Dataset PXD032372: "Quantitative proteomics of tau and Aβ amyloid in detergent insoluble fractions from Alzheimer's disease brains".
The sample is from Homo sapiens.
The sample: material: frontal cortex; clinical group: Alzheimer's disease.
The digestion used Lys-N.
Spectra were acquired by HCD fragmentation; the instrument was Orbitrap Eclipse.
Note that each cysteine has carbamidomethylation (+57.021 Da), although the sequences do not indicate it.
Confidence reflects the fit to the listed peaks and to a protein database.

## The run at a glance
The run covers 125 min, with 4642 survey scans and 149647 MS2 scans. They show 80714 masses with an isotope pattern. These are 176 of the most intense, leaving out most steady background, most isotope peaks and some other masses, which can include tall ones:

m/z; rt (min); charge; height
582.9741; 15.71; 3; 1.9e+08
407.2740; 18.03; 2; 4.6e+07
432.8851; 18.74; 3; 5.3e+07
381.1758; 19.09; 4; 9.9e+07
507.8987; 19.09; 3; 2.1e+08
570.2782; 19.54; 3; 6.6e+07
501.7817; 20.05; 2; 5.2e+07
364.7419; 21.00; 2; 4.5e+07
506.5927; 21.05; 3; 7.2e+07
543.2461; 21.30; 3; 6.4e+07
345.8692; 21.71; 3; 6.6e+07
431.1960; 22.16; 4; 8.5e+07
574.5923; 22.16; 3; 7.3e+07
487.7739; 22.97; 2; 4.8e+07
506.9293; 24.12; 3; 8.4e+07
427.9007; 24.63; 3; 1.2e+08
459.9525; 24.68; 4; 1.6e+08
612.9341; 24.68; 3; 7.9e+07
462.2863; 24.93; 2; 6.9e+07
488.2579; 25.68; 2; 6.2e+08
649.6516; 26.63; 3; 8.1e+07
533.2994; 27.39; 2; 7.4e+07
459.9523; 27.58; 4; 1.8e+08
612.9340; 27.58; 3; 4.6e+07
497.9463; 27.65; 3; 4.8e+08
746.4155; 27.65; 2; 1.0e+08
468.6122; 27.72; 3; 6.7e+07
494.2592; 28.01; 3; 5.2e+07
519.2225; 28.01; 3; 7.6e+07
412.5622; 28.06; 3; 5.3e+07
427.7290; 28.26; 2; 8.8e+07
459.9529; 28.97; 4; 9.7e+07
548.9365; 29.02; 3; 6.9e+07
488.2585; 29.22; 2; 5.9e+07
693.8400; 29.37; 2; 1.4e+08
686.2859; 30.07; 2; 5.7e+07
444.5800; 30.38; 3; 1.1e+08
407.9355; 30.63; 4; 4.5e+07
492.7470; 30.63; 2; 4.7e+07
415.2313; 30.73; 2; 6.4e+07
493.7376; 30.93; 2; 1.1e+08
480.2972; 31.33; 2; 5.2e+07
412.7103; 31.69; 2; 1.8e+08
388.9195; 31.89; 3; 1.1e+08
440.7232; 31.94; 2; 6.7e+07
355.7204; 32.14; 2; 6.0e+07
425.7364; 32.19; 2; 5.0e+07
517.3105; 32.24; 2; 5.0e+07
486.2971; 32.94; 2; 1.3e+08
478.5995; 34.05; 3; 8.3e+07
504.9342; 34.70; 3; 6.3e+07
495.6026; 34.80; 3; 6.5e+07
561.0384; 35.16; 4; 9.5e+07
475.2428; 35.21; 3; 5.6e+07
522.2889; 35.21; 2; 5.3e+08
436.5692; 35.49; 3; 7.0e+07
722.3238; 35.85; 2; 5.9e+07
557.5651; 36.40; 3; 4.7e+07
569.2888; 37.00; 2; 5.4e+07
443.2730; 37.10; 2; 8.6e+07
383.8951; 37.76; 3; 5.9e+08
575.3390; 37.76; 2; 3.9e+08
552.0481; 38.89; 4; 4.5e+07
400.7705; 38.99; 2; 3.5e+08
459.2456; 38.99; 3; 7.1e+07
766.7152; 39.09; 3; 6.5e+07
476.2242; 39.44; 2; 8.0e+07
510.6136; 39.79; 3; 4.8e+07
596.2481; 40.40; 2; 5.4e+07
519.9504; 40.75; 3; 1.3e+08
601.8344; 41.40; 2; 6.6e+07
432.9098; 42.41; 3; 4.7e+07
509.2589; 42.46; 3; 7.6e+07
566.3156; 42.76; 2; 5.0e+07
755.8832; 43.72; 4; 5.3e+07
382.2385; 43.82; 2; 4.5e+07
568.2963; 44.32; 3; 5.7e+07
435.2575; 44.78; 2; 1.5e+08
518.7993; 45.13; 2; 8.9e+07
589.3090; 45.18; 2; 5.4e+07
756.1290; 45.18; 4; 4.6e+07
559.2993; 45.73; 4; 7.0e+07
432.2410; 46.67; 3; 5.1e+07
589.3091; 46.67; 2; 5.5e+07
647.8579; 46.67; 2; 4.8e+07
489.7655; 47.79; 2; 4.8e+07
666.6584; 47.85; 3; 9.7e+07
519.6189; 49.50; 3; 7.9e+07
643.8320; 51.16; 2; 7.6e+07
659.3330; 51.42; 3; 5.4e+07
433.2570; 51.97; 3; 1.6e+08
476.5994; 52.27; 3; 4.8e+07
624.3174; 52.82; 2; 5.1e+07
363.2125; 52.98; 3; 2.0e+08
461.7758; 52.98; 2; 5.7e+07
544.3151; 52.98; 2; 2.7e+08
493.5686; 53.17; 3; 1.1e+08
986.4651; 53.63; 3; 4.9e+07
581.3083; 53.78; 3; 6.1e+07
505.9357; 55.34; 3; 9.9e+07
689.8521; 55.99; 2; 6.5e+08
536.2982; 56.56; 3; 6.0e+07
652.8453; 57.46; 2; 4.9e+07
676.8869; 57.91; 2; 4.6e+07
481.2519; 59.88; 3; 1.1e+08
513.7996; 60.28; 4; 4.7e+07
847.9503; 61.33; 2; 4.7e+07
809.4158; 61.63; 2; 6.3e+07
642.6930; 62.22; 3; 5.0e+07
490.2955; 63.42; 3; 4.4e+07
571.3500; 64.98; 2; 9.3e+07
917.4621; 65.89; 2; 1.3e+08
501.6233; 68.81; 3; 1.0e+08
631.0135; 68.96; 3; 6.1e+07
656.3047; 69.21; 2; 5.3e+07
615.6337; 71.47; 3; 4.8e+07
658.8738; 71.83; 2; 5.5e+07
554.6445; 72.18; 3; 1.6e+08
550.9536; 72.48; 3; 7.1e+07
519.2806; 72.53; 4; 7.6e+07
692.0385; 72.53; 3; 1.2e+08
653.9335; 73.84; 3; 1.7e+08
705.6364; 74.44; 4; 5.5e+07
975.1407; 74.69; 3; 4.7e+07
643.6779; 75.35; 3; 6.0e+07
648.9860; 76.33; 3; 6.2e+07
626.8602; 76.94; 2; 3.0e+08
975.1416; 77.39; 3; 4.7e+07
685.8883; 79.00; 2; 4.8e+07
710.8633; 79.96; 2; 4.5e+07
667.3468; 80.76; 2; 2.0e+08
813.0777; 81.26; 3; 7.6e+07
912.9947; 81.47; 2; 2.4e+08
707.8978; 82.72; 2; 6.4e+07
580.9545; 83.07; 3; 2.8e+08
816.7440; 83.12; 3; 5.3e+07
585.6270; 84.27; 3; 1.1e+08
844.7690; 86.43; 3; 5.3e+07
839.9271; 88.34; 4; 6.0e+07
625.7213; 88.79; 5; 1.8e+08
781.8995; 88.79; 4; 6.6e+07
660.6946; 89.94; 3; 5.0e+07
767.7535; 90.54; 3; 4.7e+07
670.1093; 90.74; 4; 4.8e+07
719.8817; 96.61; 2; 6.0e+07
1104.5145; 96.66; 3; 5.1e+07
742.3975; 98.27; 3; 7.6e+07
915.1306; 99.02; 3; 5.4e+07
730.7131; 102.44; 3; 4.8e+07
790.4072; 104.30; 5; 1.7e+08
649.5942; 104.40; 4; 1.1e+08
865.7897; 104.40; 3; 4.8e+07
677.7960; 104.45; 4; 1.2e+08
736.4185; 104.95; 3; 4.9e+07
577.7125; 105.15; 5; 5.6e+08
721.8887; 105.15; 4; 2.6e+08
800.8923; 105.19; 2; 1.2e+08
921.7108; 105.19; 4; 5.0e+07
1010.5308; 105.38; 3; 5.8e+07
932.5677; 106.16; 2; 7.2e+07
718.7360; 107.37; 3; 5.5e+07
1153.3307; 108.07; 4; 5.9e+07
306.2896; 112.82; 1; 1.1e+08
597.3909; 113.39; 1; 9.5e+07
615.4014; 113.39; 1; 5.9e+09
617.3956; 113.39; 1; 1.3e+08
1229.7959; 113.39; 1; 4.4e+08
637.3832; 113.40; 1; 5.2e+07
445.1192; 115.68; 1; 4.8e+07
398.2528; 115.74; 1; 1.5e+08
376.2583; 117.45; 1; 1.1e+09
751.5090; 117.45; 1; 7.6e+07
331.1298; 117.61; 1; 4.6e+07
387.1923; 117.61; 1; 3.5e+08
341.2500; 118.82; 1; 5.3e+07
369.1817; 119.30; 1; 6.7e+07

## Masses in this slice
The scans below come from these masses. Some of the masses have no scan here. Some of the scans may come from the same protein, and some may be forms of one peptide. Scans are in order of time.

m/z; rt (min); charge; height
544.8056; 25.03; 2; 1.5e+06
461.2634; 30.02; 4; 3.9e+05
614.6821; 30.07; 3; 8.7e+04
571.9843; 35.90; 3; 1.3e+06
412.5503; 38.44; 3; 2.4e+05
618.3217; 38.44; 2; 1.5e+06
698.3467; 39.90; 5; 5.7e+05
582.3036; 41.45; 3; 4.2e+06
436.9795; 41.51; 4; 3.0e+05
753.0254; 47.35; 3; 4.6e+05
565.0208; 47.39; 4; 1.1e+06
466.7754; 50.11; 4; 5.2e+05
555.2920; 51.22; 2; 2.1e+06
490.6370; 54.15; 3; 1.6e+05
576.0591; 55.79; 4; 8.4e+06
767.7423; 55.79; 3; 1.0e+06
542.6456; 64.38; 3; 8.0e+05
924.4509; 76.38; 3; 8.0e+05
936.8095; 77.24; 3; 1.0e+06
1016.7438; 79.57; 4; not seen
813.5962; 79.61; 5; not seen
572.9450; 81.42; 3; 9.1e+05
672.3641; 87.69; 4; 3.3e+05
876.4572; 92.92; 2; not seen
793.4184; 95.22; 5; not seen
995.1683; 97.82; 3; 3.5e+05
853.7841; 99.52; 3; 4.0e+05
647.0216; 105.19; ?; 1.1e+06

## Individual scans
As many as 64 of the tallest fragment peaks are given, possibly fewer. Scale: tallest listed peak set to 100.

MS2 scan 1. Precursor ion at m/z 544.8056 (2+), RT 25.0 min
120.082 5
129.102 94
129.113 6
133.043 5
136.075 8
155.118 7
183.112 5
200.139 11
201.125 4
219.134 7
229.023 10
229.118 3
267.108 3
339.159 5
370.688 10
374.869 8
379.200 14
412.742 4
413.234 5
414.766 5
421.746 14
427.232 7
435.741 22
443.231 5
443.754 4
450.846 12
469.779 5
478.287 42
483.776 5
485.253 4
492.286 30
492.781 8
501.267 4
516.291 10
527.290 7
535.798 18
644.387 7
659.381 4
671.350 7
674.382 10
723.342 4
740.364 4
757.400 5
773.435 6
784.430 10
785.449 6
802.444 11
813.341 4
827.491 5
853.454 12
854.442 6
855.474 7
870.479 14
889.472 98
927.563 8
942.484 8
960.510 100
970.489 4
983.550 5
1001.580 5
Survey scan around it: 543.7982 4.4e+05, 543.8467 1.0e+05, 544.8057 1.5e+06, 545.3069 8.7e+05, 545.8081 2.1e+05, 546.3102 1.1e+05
Peak annotations: y2 (219.13); y6 (674.38); y7 (802.44); y8 (889.47); y9 (960.51); b2 (200.14); b7 (757.40); b7++ (379.20); b8 (870.48); b8++ (435.74); b9 (983.55); b9++ (492.29); y2-H2O (201.13); y7-H2O (784.43); b2-NH3 (183.11); b7-NH3 (740.36); b7-NH3++ (370.69); b8-NH3 (853.45); b8-NH3++ (427.23); b9-NH3++ (483.78); precursor-H2O++ (535.80); int(DL) (229.12); immonium R (129.11)
Best match: KASQARDLLS, 99%

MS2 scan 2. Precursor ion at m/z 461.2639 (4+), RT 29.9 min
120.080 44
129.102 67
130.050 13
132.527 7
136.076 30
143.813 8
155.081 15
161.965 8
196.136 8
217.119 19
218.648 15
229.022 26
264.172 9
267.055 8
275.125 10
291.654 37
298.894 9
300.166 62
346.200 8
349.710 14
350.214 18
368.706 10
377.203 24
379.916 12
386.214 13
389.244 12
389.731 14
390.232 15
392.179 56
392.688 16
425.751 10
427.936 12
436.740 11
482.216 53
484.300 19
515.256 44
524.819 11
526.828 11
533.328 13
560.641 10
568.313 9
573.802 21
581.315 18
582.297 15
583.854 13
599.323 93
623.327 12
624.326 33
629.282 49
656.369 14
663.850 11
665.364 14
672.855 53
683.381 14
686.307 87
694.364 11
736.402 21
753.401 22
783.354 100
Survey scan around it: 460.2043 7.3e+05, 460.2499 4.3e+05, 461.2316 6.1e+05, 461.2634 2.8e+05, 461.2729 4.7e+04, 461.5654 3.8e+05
Peak annotations: y3 (386.21); y4 (515.26); y9++ (573.80); y10++ (624.33); y11++ (672.86); b2++ (129.10); b9++ (533.33); y11-H2O++ (663.85); b9-NH3++ (524.82); int(YVE) (392.18); immonium Y (136.08)
Best match: KKLQPTVRNYVENRP, 99%
Probably co-isolated: KRQADPGFFCR (3+), giving y3 (482.22); b4 (484.30); b5 (599.32); y4 (629.28); y5 (686.31); b7 (753.40); y6 (783.35)

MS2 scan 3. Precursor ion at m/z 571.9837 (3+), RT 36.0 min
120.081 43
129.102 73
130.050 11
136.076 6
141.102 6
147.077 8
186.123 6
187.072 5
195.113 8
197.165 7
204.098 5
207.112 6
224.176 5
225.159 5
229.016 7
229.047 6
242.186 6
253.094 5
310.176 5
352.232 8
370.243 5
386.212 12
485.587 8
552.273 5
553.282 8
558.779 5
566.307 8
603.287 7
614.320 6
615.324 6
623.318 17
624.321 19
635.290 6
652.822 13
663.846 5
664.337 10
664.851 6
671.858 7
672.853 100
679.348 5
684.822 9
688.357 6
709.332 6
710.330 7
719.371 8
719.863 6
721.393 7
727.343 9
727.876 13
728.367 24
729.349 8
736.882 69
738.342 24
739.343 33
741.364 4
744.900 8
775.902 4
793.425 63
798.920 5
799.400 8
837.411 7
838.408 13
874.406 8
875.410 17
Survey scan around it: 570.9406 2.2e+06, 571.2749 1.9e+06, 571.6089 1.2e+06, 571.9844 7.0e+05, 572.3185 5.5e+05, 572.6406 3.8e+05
Relative to scan 2, the neutral mass is about 128.10 Da lighter. The peaks in common include that scan's y3, y10++ and y11++.
Peak annotations: y3 (386.21); y5 (614.32); y10++ (624.32); y11++ (672.85); y12++ (736.88); y13++ (793.43); b2 (242.19); b3 (370.24); y7-NH3 (874.41); y10-H2O++ (615.32); y11-H2O++ (663.85); y11-NH3++ (664.34); y12-H2O++ (727.88); y12-NH3++ (728.37); b2-H2O (224.18); b2-NH3 (225.16); b3-H2O (352.23); precursor-NH3+++ (566.31); immonium Y (136.08)
Best match: KLQPTVRNYVENRP, 90%

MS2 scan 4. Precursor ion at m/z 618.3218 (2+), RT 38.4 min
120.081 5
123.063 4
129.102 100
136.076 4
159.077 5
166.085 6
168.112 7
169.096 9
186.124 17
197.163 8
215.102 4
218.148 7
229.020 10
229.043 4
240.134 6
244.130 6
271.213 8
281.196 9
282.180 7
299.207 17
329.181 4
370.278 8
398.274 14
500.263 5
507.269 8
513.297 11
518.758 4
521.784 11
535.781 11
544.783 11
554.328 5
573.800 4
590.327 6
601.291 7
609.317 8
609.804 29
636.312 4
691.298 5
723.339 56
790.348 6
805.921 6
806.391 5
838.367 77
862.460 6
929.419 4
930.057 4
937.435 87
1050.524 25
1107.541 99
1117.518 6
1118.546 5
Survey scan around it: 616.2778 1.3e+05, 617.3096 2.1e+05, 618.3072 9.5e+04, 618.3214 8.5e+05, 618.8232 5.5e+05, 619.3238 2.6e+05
Peak annotations: y1 (166.09); y4 (507.27); y5 (636.31); y6 (723.34); y7 (838.37); y8 (937.44); y9 (1050.52); y10 (1107.54); b2 (186.12); b3 (299.21); b4 (398.27); b5 (513.30); b9++ (500.26); b10++ (535.78); b2-H2O (168.11); b2-NH3 (169.10); b3-H2O (281.20); b3-NH3 (282.18); a3 (271.21); a4 (370.28); precursor-H2O++ (609.32); precursor-NH3++ (609.80); int(VD) (215.10); immonium F (120.08)
Best match: KGIVDSERNAF, 99%

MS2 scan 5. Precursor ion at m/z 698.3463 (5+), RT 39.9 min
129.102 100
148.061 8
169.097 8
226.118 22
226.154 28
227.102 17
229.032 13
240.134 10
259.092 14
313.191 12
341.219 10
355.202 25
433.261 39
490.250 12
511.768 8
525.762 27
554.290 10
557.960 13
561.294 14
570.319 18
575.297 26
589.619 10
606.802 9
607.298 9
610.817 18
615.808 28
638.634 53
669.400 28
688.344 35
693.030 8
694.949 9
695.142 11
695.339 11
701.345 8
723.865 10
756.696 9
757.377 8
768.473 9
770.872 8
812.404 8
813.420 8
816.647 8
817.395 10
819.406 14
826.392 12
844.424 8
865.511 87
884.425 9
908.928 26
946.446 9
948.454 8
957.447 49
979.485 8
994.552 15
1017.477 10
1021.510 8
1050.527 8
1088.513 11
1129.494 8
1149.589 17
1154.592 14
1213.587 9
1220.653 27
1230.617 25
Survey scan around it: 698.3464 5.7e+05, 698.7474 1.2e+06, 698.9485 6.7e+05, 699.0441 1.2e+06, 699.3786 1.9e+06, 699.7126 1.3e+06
Peak annotations: no ion series assigned
Best match: no confident match
Seems to contain ions of: KIKELNNTCEPVVTQPKP (3+), giving y3 (341.22); y8 (865.51); y9 (994.55); y10 (1154.59); b10 (1230.62)

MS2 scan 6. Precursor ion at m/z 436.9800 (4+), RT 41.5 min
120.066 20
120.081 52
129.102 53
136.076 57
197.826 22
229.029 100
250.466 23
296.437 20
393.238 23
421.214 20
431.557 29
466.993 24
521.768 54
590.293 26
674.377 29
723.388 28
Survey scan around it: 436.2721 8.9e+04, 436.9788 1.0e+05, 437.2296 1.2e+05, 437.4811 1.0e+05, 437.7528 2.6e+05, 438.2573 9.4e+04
Peak annotations: y1 (120.07); y5 (590.29); b6 (723.39); b9++ (521.77); immonium Y (136.08)
Best match: KTQIDHYVGIARDQT, 90%

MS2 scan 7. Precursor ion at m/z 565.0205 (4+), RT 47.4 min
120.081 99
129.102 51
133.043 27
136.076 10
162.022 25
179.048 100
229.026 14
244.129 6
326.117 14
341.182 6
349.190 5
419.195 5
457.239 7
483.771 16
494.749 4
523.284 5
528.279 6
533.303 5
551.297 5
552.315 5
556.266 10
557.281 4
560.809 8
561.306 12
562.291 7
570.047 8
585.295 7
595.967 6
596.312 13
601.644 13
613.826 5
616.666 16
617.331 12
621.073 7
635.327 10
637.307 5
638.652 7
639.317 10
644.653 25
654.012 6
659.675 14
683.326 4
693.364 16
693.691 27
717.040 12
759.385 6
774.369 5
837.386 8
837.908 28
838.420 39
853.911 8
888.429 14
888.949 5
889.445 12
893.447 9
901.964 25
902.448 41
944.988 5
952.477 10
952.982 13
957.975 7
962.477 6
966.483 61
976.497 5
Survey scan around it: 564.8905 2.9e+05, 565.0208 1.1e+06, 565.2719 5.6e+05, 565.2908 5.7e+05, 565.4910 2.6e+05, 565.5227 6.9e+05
Peak annotations: y1 (179.05); y2 (326.12); b9++ (483.77); b11++ (560.81); b17++ (901.96); b17+++ (601.64); b18++ (966.48); b18+++ (644.65); b17-NH3++ (893.45); b18-NH3++ (957.98); int(PGDRVA) (596.31); immonium F (120.08); immonium C(cam) (133.04)
Best match: KPGDRVAIEPGAPRENDEFC, 90%

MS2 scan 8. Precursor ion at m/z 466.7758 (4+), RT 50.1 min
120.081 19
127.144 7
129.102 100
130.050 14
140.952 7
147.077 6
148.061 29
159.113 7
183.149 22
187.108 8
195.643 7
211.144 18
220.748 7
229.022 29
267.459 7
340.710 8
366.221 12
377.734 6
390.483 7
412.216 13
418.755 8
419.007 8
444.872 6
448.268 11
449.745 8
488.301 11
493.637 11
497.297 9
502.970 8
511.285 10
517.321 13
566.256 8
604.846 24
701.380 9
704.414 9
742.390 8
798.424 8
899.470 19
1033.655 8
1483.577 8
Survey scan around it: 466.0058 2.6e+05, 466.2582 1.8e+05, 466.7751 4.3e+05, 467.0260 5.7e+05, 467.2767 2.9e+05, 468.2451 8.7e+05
Peak annotations: y1 (148.06); y6 (798.42); y7 (899.47); y10++ (604.85); b13+++ (502.97); y1-H2O (130.05); b4-NH3 (412.22); b5-NH3 (511.29); immonium F (120.08)
Best match: KSVNVKPLVTHRFPLE, 90%

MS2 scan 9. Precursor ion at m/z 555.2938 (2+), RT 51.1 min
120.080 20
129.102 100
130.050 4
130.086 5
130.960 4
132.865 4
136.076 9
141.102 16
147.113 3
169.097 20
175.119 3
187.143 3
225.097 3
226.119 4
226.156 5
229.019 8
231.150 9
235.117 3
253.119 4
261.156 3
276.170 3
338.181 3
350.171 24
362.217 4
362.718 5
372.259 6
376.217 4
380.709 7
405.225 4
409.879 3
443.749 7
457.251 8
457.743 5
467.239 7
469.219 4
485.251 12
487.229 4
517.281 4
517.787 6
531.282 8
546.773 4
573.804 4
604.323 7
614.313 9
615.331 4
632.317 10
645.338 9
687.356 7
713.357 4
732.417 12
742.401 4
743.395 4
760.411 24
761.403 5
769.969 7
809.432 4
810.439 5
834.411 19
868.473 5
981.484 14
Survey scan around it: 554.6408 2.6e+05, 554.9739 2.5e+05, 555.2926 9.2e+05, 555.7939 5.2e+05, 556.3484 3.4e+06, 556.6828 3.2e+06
Peak annotations: y2 (253.12); y3 (350.17); y4 (487.23); y7 (834.41); y8 (981.48); b2 (276.17); b6 (760.41); b6++ (380.71); y4-H2O (469.22); b3-H2O (405.23); b6-H2O (742.40); b6-NH3 (743.40); a6 (732.42); precursor-NH3++ (546.77); int(LSH) (338.18); int(FLSH) (485.25); immonium F (120.08); immonium Y (136.08)
Best match: KFFLSHPAY, 99%

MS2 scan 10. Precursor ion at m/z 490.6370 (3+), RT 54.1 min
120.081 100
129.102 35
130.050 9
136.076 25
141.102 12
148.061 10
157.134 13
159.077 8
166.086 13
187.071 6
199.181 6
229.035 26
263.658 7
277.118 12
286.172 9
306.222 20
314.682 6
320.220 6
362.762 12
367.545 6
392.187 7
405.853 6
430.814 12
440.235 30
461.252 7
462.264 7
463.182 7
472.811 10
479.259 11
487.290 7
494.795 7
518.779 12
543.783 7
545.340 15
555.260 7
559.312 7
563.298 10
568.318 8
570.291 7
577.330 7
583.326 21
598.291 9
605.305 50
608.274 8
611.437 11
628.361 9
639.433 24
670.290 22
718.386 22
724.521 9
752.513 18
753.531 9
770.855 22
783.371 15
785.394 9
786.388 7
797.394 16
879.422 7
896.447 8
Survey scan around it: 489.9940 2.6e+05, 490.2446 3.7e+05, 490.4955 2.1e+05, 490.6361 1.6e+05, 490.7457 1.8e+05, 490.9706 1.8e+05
Peak annotations: y3 (461.25); y5 (605.31); y6 (718.39); b6 (639.43); b6++ (320.22); b7 (752.51); y1-H2O (129.10); a6 (611.44); a7 (724.52)
Best match: KRVVGVLLGSWQK, 90%

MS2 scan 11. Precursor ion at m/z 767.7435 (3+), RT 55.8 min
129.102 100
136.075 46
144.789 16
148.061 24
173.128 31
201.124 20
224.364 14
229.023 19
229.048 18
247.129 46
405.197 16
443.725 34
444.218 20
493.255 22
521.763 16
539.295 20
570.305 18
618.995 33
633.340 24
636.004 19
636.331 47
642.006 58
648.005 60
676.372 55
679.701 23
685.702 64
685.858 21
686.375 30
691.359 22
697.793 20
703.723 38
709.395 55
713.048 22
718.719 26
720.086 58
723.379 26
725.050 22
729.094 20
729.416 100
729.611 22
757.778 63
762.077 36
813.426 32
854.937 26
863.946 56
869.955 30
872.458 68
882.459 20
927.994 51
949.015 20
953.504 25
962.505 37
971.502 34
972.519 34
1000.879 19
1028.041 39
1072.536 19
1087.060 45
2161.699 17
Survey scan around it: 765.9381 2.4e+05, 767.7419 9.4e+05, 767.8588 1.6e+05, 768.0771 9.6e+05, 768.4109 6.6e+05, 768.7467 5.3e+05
Peak annotations: y1 (148.06); y2 (247.13); y17++ (972.52); y18+++ (691.36); y19++ (1087.06); y19+++ (725.05); b6 (723.38); b7++ (443.73); b8++ (493.26); b9++ (521.76); b14++ (813.43); b15++ (863.95); b16++ (927.99); b17++ (971.50); b18++ (1028.04); b15-H2O++ (854.94); b17-H2O++ (962.51); precursor-NH3+++ (762.08); immonium Y (136.08)
Best match: KTQIDHYVGIARDQTKSIVE, 99%

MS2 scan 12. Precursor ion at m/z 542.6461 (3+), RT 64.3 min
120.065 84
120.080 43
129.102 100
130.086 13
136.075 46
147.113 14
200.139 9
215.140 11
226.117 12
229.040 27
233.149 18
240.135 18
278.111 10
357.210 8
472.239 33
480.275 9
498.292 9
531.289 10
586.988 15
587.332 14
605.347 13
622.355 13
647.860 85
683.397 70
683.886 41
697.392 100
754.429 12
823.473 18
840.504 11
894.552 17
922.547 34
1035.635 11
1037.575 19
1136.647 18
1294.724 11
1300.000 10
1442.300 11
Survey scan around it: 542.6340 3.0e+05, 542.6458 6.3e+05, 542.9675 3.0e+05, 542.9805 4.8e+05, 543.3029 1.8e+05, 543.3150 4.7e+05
Peak annotations: y1 (120.07); y2 (233.15); b3 (357.21); b4 (472.24); b12 (1294.72); b12++ (647.86); b13++ (697.39); y2-H2O (215.14); b2-H2O (240.14)
Best match: KEVDPQGLRTIGVIT, 90%

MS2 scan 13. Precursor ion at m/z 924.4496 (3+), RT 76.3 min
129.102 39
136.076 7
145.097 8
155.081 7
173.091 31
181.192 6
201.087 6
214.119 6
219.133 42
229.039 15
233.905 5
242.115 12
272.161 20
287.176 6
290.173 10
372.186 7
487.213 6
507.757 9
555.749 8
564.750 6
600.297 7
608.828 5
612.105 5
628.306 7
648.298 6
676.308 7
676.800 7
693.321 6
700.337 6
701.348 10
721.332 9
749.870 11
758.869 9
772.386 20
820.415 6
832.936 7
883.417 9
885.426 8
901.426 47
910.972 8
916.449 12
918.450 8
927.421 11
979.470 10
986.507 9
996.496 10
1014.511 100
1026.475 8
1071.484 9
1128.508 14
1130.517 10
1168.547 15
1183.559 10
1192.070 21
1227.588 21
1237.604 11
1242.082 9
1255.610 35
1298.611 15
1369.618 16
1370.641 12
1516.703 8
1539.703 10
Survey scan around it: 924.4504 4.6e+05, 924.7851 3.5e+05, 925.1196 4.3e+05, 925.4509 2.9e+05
Peak annotations: y2 (219.13); y3 (290.17); y15 (1516.70); y15++ (758.87); b3 (372.19); b4 (487.21); b6 (701.35); b7 (772.39); b8 (901.43); b9 (1014.51); b9++ (507.76); b12 (1255.61); b12++ (628.31); b23++ (1192.07); y3-H2O (272.16); y15-H2O++ (749.87); b8-H2O (883.42); b9-H2O (996.50); b12-H2O (1237.60); b19-NH3++ (1026.48); b23-NH3++ (1183.56); precursor-H2O+++ (918.45); int(AT-CO) (145.10); int(PG) (155.08); int(AT) (173.09); int(AE) (201.09); int(PGS) (242.12)
Best match: KQDDTLAELPGSPPEKCDSLGSGVATV, 90%

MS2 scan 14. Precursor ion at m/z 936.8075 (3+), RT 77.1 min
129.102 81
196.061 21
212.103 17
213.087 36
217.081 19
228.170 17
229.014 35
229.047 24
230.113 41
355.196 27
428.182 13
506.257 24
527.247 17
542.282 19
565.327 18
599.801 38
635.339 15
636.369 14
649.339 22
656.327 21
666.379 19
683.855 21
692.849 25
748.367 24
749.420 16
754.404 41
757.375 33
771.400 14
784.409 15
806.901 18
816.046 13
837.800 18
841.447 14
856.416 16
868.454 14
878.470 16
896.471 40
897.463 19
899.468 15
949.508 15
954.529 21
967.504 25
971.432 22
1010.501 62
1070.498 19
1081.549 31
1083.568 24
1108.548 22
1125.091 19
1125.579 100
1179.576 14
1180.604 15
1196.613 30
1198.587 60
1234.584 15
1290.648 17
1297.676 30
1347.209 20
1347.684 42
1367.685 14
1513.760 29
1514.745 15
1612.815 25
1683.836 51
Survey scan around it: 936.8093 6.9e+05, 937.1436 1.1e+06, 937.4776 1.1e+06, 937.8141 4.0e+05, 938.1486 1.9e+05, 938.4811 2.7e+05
Peak annotations: y2 (230.11); y7 (771.40); y8 (899.47); y10 (1125.58); y11 (1196.61); b2 (228.17); b7 (754.40); b8 (841.45); b9 (954.53); b10 (1083.57); b10++ (542.28); b11 (1198.59); b11++ (599.80); b12 (1297.68); b12++ (649.34); b13++ (692.85); b14 (1513.76); b14++ (757.38); b15 (1612.82); b15++ (806.90); b16 (1683.84); y2-H2O (212.10); y2-NH3 (213.09); y6-H2O (656.33); y9-H2O (1010.50); y9-NH3++ (506.26); y10-NH3 (1108.55); y11-NH3 (1179.58); b11-H2O (1180.60); b13-NH3 (1367.69); b13-H2O++ (683.86); b14-H2O++ (748.37); int(DT) (217.08); int(PEK) (355.20); int(PDTNV) (527.25); int(PEKPIT) (666.38)
Best match: KVPDTNVSLEDVSEVAPEKPITTENP, 99%

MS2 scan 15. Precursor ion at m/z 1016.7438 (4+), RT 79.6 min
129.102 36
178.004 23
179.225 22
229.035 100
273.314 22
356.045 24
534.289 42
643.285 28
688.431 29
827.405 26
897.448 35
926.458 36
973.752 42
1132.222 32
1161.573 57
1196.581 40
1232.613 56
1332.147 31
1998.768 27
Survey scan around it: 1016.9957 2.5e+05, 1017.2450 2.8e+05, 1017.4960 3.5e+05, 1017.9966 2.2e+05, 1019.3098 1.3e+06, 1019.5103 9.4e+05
Peak annotations: y5 (534.29); y8 (897.45); y22++ (1196.58); y25++ (1332.15); b8 (827.41); b9 (926.46); b13-NH3++ (643.29)
Best match: KPQGTSNNVSDSSVSLAAGVHCDRPSIPASFPEHPAFLS, 60%

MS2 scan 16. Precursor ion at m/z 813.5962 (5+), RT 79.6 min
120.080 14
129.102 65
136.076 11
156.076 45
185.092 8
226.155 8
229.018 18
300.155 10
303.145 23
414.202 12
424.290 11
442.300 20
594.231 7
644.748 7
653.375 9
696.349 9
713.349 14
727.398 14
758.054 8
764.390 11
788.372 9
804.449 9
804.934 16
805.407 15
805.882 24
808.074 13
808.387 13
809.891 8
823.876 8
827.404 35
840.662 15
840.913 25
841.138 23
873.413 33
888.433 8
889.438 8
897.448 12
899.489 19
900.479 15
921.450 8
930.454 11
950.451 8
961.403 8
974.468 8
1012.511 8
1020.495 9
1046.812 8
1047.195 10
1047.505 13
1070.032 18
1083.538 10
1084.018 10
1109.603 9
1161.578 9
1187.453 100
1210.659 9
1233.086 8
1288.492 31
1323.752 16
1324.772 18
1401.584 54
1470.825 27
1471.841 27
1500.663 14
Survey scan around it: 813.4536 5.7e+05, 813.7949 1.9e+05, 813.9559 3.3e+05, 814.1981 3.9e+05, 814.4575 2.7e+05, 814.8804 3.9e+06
Peak annotations: y8 (897.45); y25+++ (888.43); y26+++ (921.45); b2 (226.16); b7 (713.35); b8 (827.40); b8++ (414.20); immonium F (120.08)
Best match: KPQGTSNNVSDSSVSLAAGVHCDRPSIPASFPEHPAFLS, 60%

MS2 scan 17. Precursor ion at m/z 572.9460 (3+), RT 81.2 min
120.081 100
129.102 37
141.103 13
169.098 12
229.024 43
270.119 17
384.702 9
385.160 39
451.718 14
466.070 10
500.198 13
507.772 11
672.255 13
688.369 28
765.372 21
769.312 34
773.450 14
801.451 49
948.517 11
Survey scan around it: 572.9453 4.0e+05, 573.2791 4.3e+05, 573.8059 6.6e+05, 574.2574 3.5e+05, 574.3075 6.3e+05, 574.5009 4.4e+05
Peak annotations: y2 (270.12); y6 (672.26); y7 (769.31); y7++ (385.16); b6 (688.37); b7 (801.45); b8 (948.52); a7 (773.45); int(PA-CO) (141.10); int(PA) (169.10); int(PADSE) (500.20); immonium F (120.08)
Best match: KLFPDSLFPADSEHN, 90%

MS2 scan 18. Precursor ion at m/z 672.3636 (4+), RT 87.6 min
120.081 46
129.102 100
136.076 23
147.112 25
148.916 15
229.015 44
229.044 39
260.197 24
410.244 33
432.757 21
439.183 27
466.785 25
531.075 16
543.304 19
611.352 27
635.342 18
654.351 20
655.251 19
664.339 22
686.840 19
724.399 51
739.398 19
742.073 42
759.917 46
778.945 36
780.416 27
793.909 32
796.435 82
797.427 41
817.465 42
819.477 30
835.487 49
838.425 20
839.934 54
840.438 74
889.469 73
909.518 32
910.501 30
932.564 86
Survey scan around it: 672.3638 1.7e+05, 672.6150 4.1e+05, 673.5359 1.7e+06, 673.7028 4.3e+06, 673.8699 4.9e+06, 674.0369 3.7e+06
Peak annotations: y1 (147.11); y2 (260.20); y13++ (724.40); y14++ (759.92); y15++ (839.93); y16++ (889.47); b7 (611.35); b9 (796.44); b10 (909.52); y1-H2O (129.10); immonium Y (136.08); y15++ 13C (840.44)
Best match: KPIGSGAQGIVCAAYDAVLDRNVAIK, 90%

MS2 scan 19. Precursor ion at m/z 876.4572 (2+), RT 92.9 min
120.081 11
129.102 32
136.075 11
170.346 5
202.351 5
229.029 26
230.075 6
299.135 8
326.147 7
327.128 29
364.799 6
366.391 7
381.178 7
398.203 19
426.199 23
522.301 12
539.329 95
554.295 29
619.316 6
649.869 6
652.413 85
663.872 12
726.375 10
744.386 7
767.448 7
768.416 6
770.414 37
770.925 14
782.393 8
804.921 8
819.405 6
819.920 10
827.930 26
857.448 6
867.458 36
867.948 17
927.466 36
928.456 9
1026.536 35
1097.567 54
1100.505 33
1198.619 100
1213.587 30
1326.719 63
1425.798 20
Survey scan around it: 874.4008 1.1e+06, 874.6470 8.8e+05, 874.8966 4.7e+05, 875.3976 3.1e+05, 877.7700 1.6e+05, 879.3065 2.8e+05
Peak annotations: y5 (539.33); y6 (652.41); y7 (767.45); y8 (927.47); y9 (1026.54); y10 (1097.57); y11 (1198.62); y12 (1326.72); y12++ (663.87); y13 (1425.80); y14++ (770.41); y15++ (827.93); b3 (327.13); b4 (426.20); b5 (554.30); b7 (726.38); b10 (1100.51); b11 (1213.59); b14++ (782.39); y5-NH3 (522.30); y15-NH3++ (819.41); a3 (299.14); a4 (398.20); precursor-H2O++ (867.46); precursor-NH3++ (867.95); int(DN) (230.08)
Best match: PDNVKTAVCDIPPRGL, 99%

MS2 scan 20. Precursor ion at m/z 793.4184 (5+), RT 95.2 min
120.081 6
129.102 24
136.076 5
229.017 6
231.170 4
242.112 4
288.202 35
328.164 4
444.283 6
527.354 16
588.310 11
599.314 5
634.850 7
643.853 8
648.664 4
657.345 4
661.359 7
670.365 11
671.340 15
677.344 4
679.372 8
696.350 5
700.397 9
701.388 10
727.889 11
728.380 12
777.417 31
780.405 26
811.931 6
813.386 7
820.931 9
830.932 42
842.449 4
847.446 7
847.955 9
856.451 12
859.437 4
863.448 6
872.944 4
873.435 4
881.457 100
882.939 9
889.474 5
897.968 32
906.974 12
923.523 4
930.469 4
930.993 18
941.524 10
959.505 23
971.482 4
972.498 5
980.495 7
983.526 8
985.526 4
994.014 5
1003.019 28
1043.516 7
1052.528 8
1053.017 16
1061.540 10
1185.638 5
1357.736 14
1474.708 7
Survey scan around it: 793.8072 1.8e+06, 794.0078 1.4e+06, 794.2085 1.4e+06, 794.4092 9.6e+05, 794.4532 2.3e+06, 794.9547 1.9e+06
Peak annotations: y2 (288.20); y5 (588.31); y6 (701.39); y9 (983.53); y11++ (643.85); y12++ (700.40); y13++ (780.41); y14++ (830.93); y15++ (881.46); y16++ (930.99); y17++ (959.51); y18++ (1003.02); y11-H2O++ (634.85); y15-NH3++ (872.94); y18-H2O++ (994.01); immonium F (120.08); immonium Y (136.08)
Best match: KLPTPTYGDLNHLVSATM[Oxidation]SGVTTCLRFPGQLNADLR picked at isotope +3, 30%; else KLPTP[Oxidation]TYGDLNHLVSATMSGVTTCLRFPGQLNADLR picked at isotope +3, 20%; else KLP[Oxidation]TPTYGDLNHLVSATMSGVTTCLRFPGQLNADLR picked at isotope +3, 20%; else KLPTPTYGDLNH[Oxidation]LVSATMSGVTTCLRFPGQLNADLR picked at isotope +3, 10%

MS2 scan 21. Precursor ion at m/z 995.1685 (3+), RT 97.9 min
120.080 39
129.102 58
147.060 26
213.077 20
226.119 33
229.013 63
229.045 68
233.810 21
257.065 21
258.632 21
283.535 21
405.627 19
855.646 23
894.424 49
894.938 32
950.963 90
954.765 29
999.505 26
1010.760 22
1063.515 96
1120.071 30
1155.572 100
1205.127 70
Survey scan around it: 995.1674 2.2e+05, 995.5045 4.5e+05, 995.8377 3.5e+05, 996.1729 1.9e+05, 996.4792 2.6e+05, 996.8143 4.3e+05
Peak annotations: b16++ (894.42); b17++ (950.96); b18++ (999.51); b19++ (1063.52); b20++ (1120.07); b21++ (1155.57); b22++ (1205.13); int(PQ) (226.12); immonium F (120.08)
Best match: KLQDAFSSIGQSCHLDLPQIAVVGGQSAG, 90%

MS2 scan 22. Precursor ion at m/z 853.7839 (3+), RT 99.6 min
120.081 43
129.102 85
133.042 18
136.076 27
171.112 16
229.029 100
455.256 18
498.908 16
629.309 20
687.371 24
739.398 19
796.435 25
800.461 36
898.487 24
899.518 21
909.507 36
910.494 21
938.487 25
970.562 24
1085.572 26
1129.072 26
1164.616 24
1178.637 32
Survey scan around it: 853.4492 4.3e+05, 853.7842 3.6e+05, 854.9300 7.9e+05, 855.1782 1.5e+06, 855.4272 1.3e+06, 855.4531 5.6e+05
Peak annotations: y6 (687.37); y7 (800.46); y8 (899.52); y9 (970.56); y10 (1085.57); b8 (739.40); b9 (796.44); b10 (909.51); b10++ (455.26); b22++ (1129.07); immonium C(cam) (133.04); immonium Y (136.08)
Best match: KPIGSGAQGIVCAAYDAVLDRNVAI picked at isotope +1, 90%

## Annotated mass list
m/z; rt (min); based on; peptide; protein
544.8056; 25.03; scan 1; KASQARDLLS; MAPK10 (or a close relative)
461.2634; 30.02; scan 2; KKLQPTVRNYVENRP; MAPK10 (or a close relative)
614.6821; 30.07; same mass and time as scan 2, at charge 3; KKLQPTVRNYVENRP; MAPK10 (or a close relative)
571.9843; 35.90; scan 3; KLQPTVRNYVENRP; MAPK10 (or a close relative)
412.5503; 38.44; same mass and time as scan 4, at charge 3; KGIVDSERNAF; RTN3
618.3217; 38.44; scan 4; KGIVDSERNAF; RTN3
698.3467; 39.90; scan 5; unknown; -
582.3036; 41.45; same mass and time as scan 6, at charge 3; KTQIDHYVGIARDQT; RTN3
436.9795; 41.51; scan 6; KTQIDHYVGIARDQT; RTN3
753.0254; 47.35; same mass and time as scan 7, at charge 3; KPGDRVAIEPGAPRENDEFC; SORD
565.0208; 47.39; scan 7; KPGDRVAIEPGAPRENDEFC; SORD
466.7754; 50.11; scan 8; KSVNVKPLVTHRFPLE; SORD
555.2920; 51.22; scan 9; KFFLSHPAY; DNM2 (or a close relative)
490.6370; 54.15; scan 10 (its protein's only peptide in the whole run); KRVVGVLLGSWQK; PSMD7 (rests on one peptide)
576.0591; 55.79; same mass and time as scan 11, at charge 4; KTQIDHYVGIARDQTKSIVE; RTN3
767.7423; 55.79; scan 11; KTQIDHYVGIARDQTKSIVE; RTN3
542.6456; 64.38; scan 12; KEVDPQGLRTIGVIT; DNM2 (or a close relative)
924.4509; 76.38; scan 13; KQDDTLAELPGSPPEKCDSLGSGVATV; RTN3
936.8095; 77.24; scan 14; KVPDTNVSLEDVSEVAPEKPITTENP; RTN3
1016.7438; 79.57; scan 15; KPQGTSNNVSDSSVSLAAGVHCDRPSIPASFPEHPAFLS (uncertain); RTN3, if the peptide is right
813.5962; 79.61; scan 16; KPQGTSNNVSDSSVSLAAGVHCDRPSIPASFPEHPAFLS (uncertain); RTN3, if the peptide is right
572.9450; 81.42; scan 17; KLFPDSLFPADSEHN; MAPK10
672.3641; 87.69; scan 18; KPIGSGAQGIVCAAYDAVLDRNVAIK; MAPK10
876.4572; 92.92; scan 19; PDNVKTAVCDIPPRGL; TUBB8B
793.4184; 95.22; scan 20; KLPTPTYGDLNHLVSATM[Oxidation]SGVTTCLRFPGQLNADLR picked at isotope +3 (site uncertain); TUBB8B (or a close relative)
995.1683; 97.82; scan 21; KLQDAFSSIGQSCHLDLPQIAVVGGQSAG; DNM2
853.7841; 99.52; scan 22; KPIGSGAQGIVCAAYDAVLDRNVAI picked at isotope +1; MAPK10
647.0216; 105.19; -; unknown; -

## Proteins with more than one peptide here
- Scans 1, 2, 3, 17, 18 and 22: 6 peptides of Mitogen-activated protein kinase 10 (MAPK10, P53779). These scans cover residues 68-93, 288-302, 311-325 and 328-337 of its 464 residues. 3 of the peptides could also come from a close relative.
- Scans 4, 6, 11, 13 and 14: 5 peptides of Reticulon-3 (RTN3, O95197). These scans cover residues 442-468, 584-609, 664-674 and 998-1017 of its 1032 residues. Scans 15 and 16 may belong here too.
- Scans 7 and 8: 2 peptides of Sorbitol dehydrogenase (SORD, Q00796). These scans cover residues 87-106 and 314-329 of its 357 residues.
- Scans 9, 12 and 21: 3 peptides of Dynamin-2 (DNM2, P50570). These scans cover residues 15-43, 191-205 and 257-265 of its 870 residues. 2 of the peptides could also come from a close relative.
- Scans 19 and 20: 2 peptides of Tubulin beta 8B (TUBB8B, A6NNZ2). These scans cover residues 216-251 and 346-361 of its 444 residues. 1 of the peptides could also come from a close relative.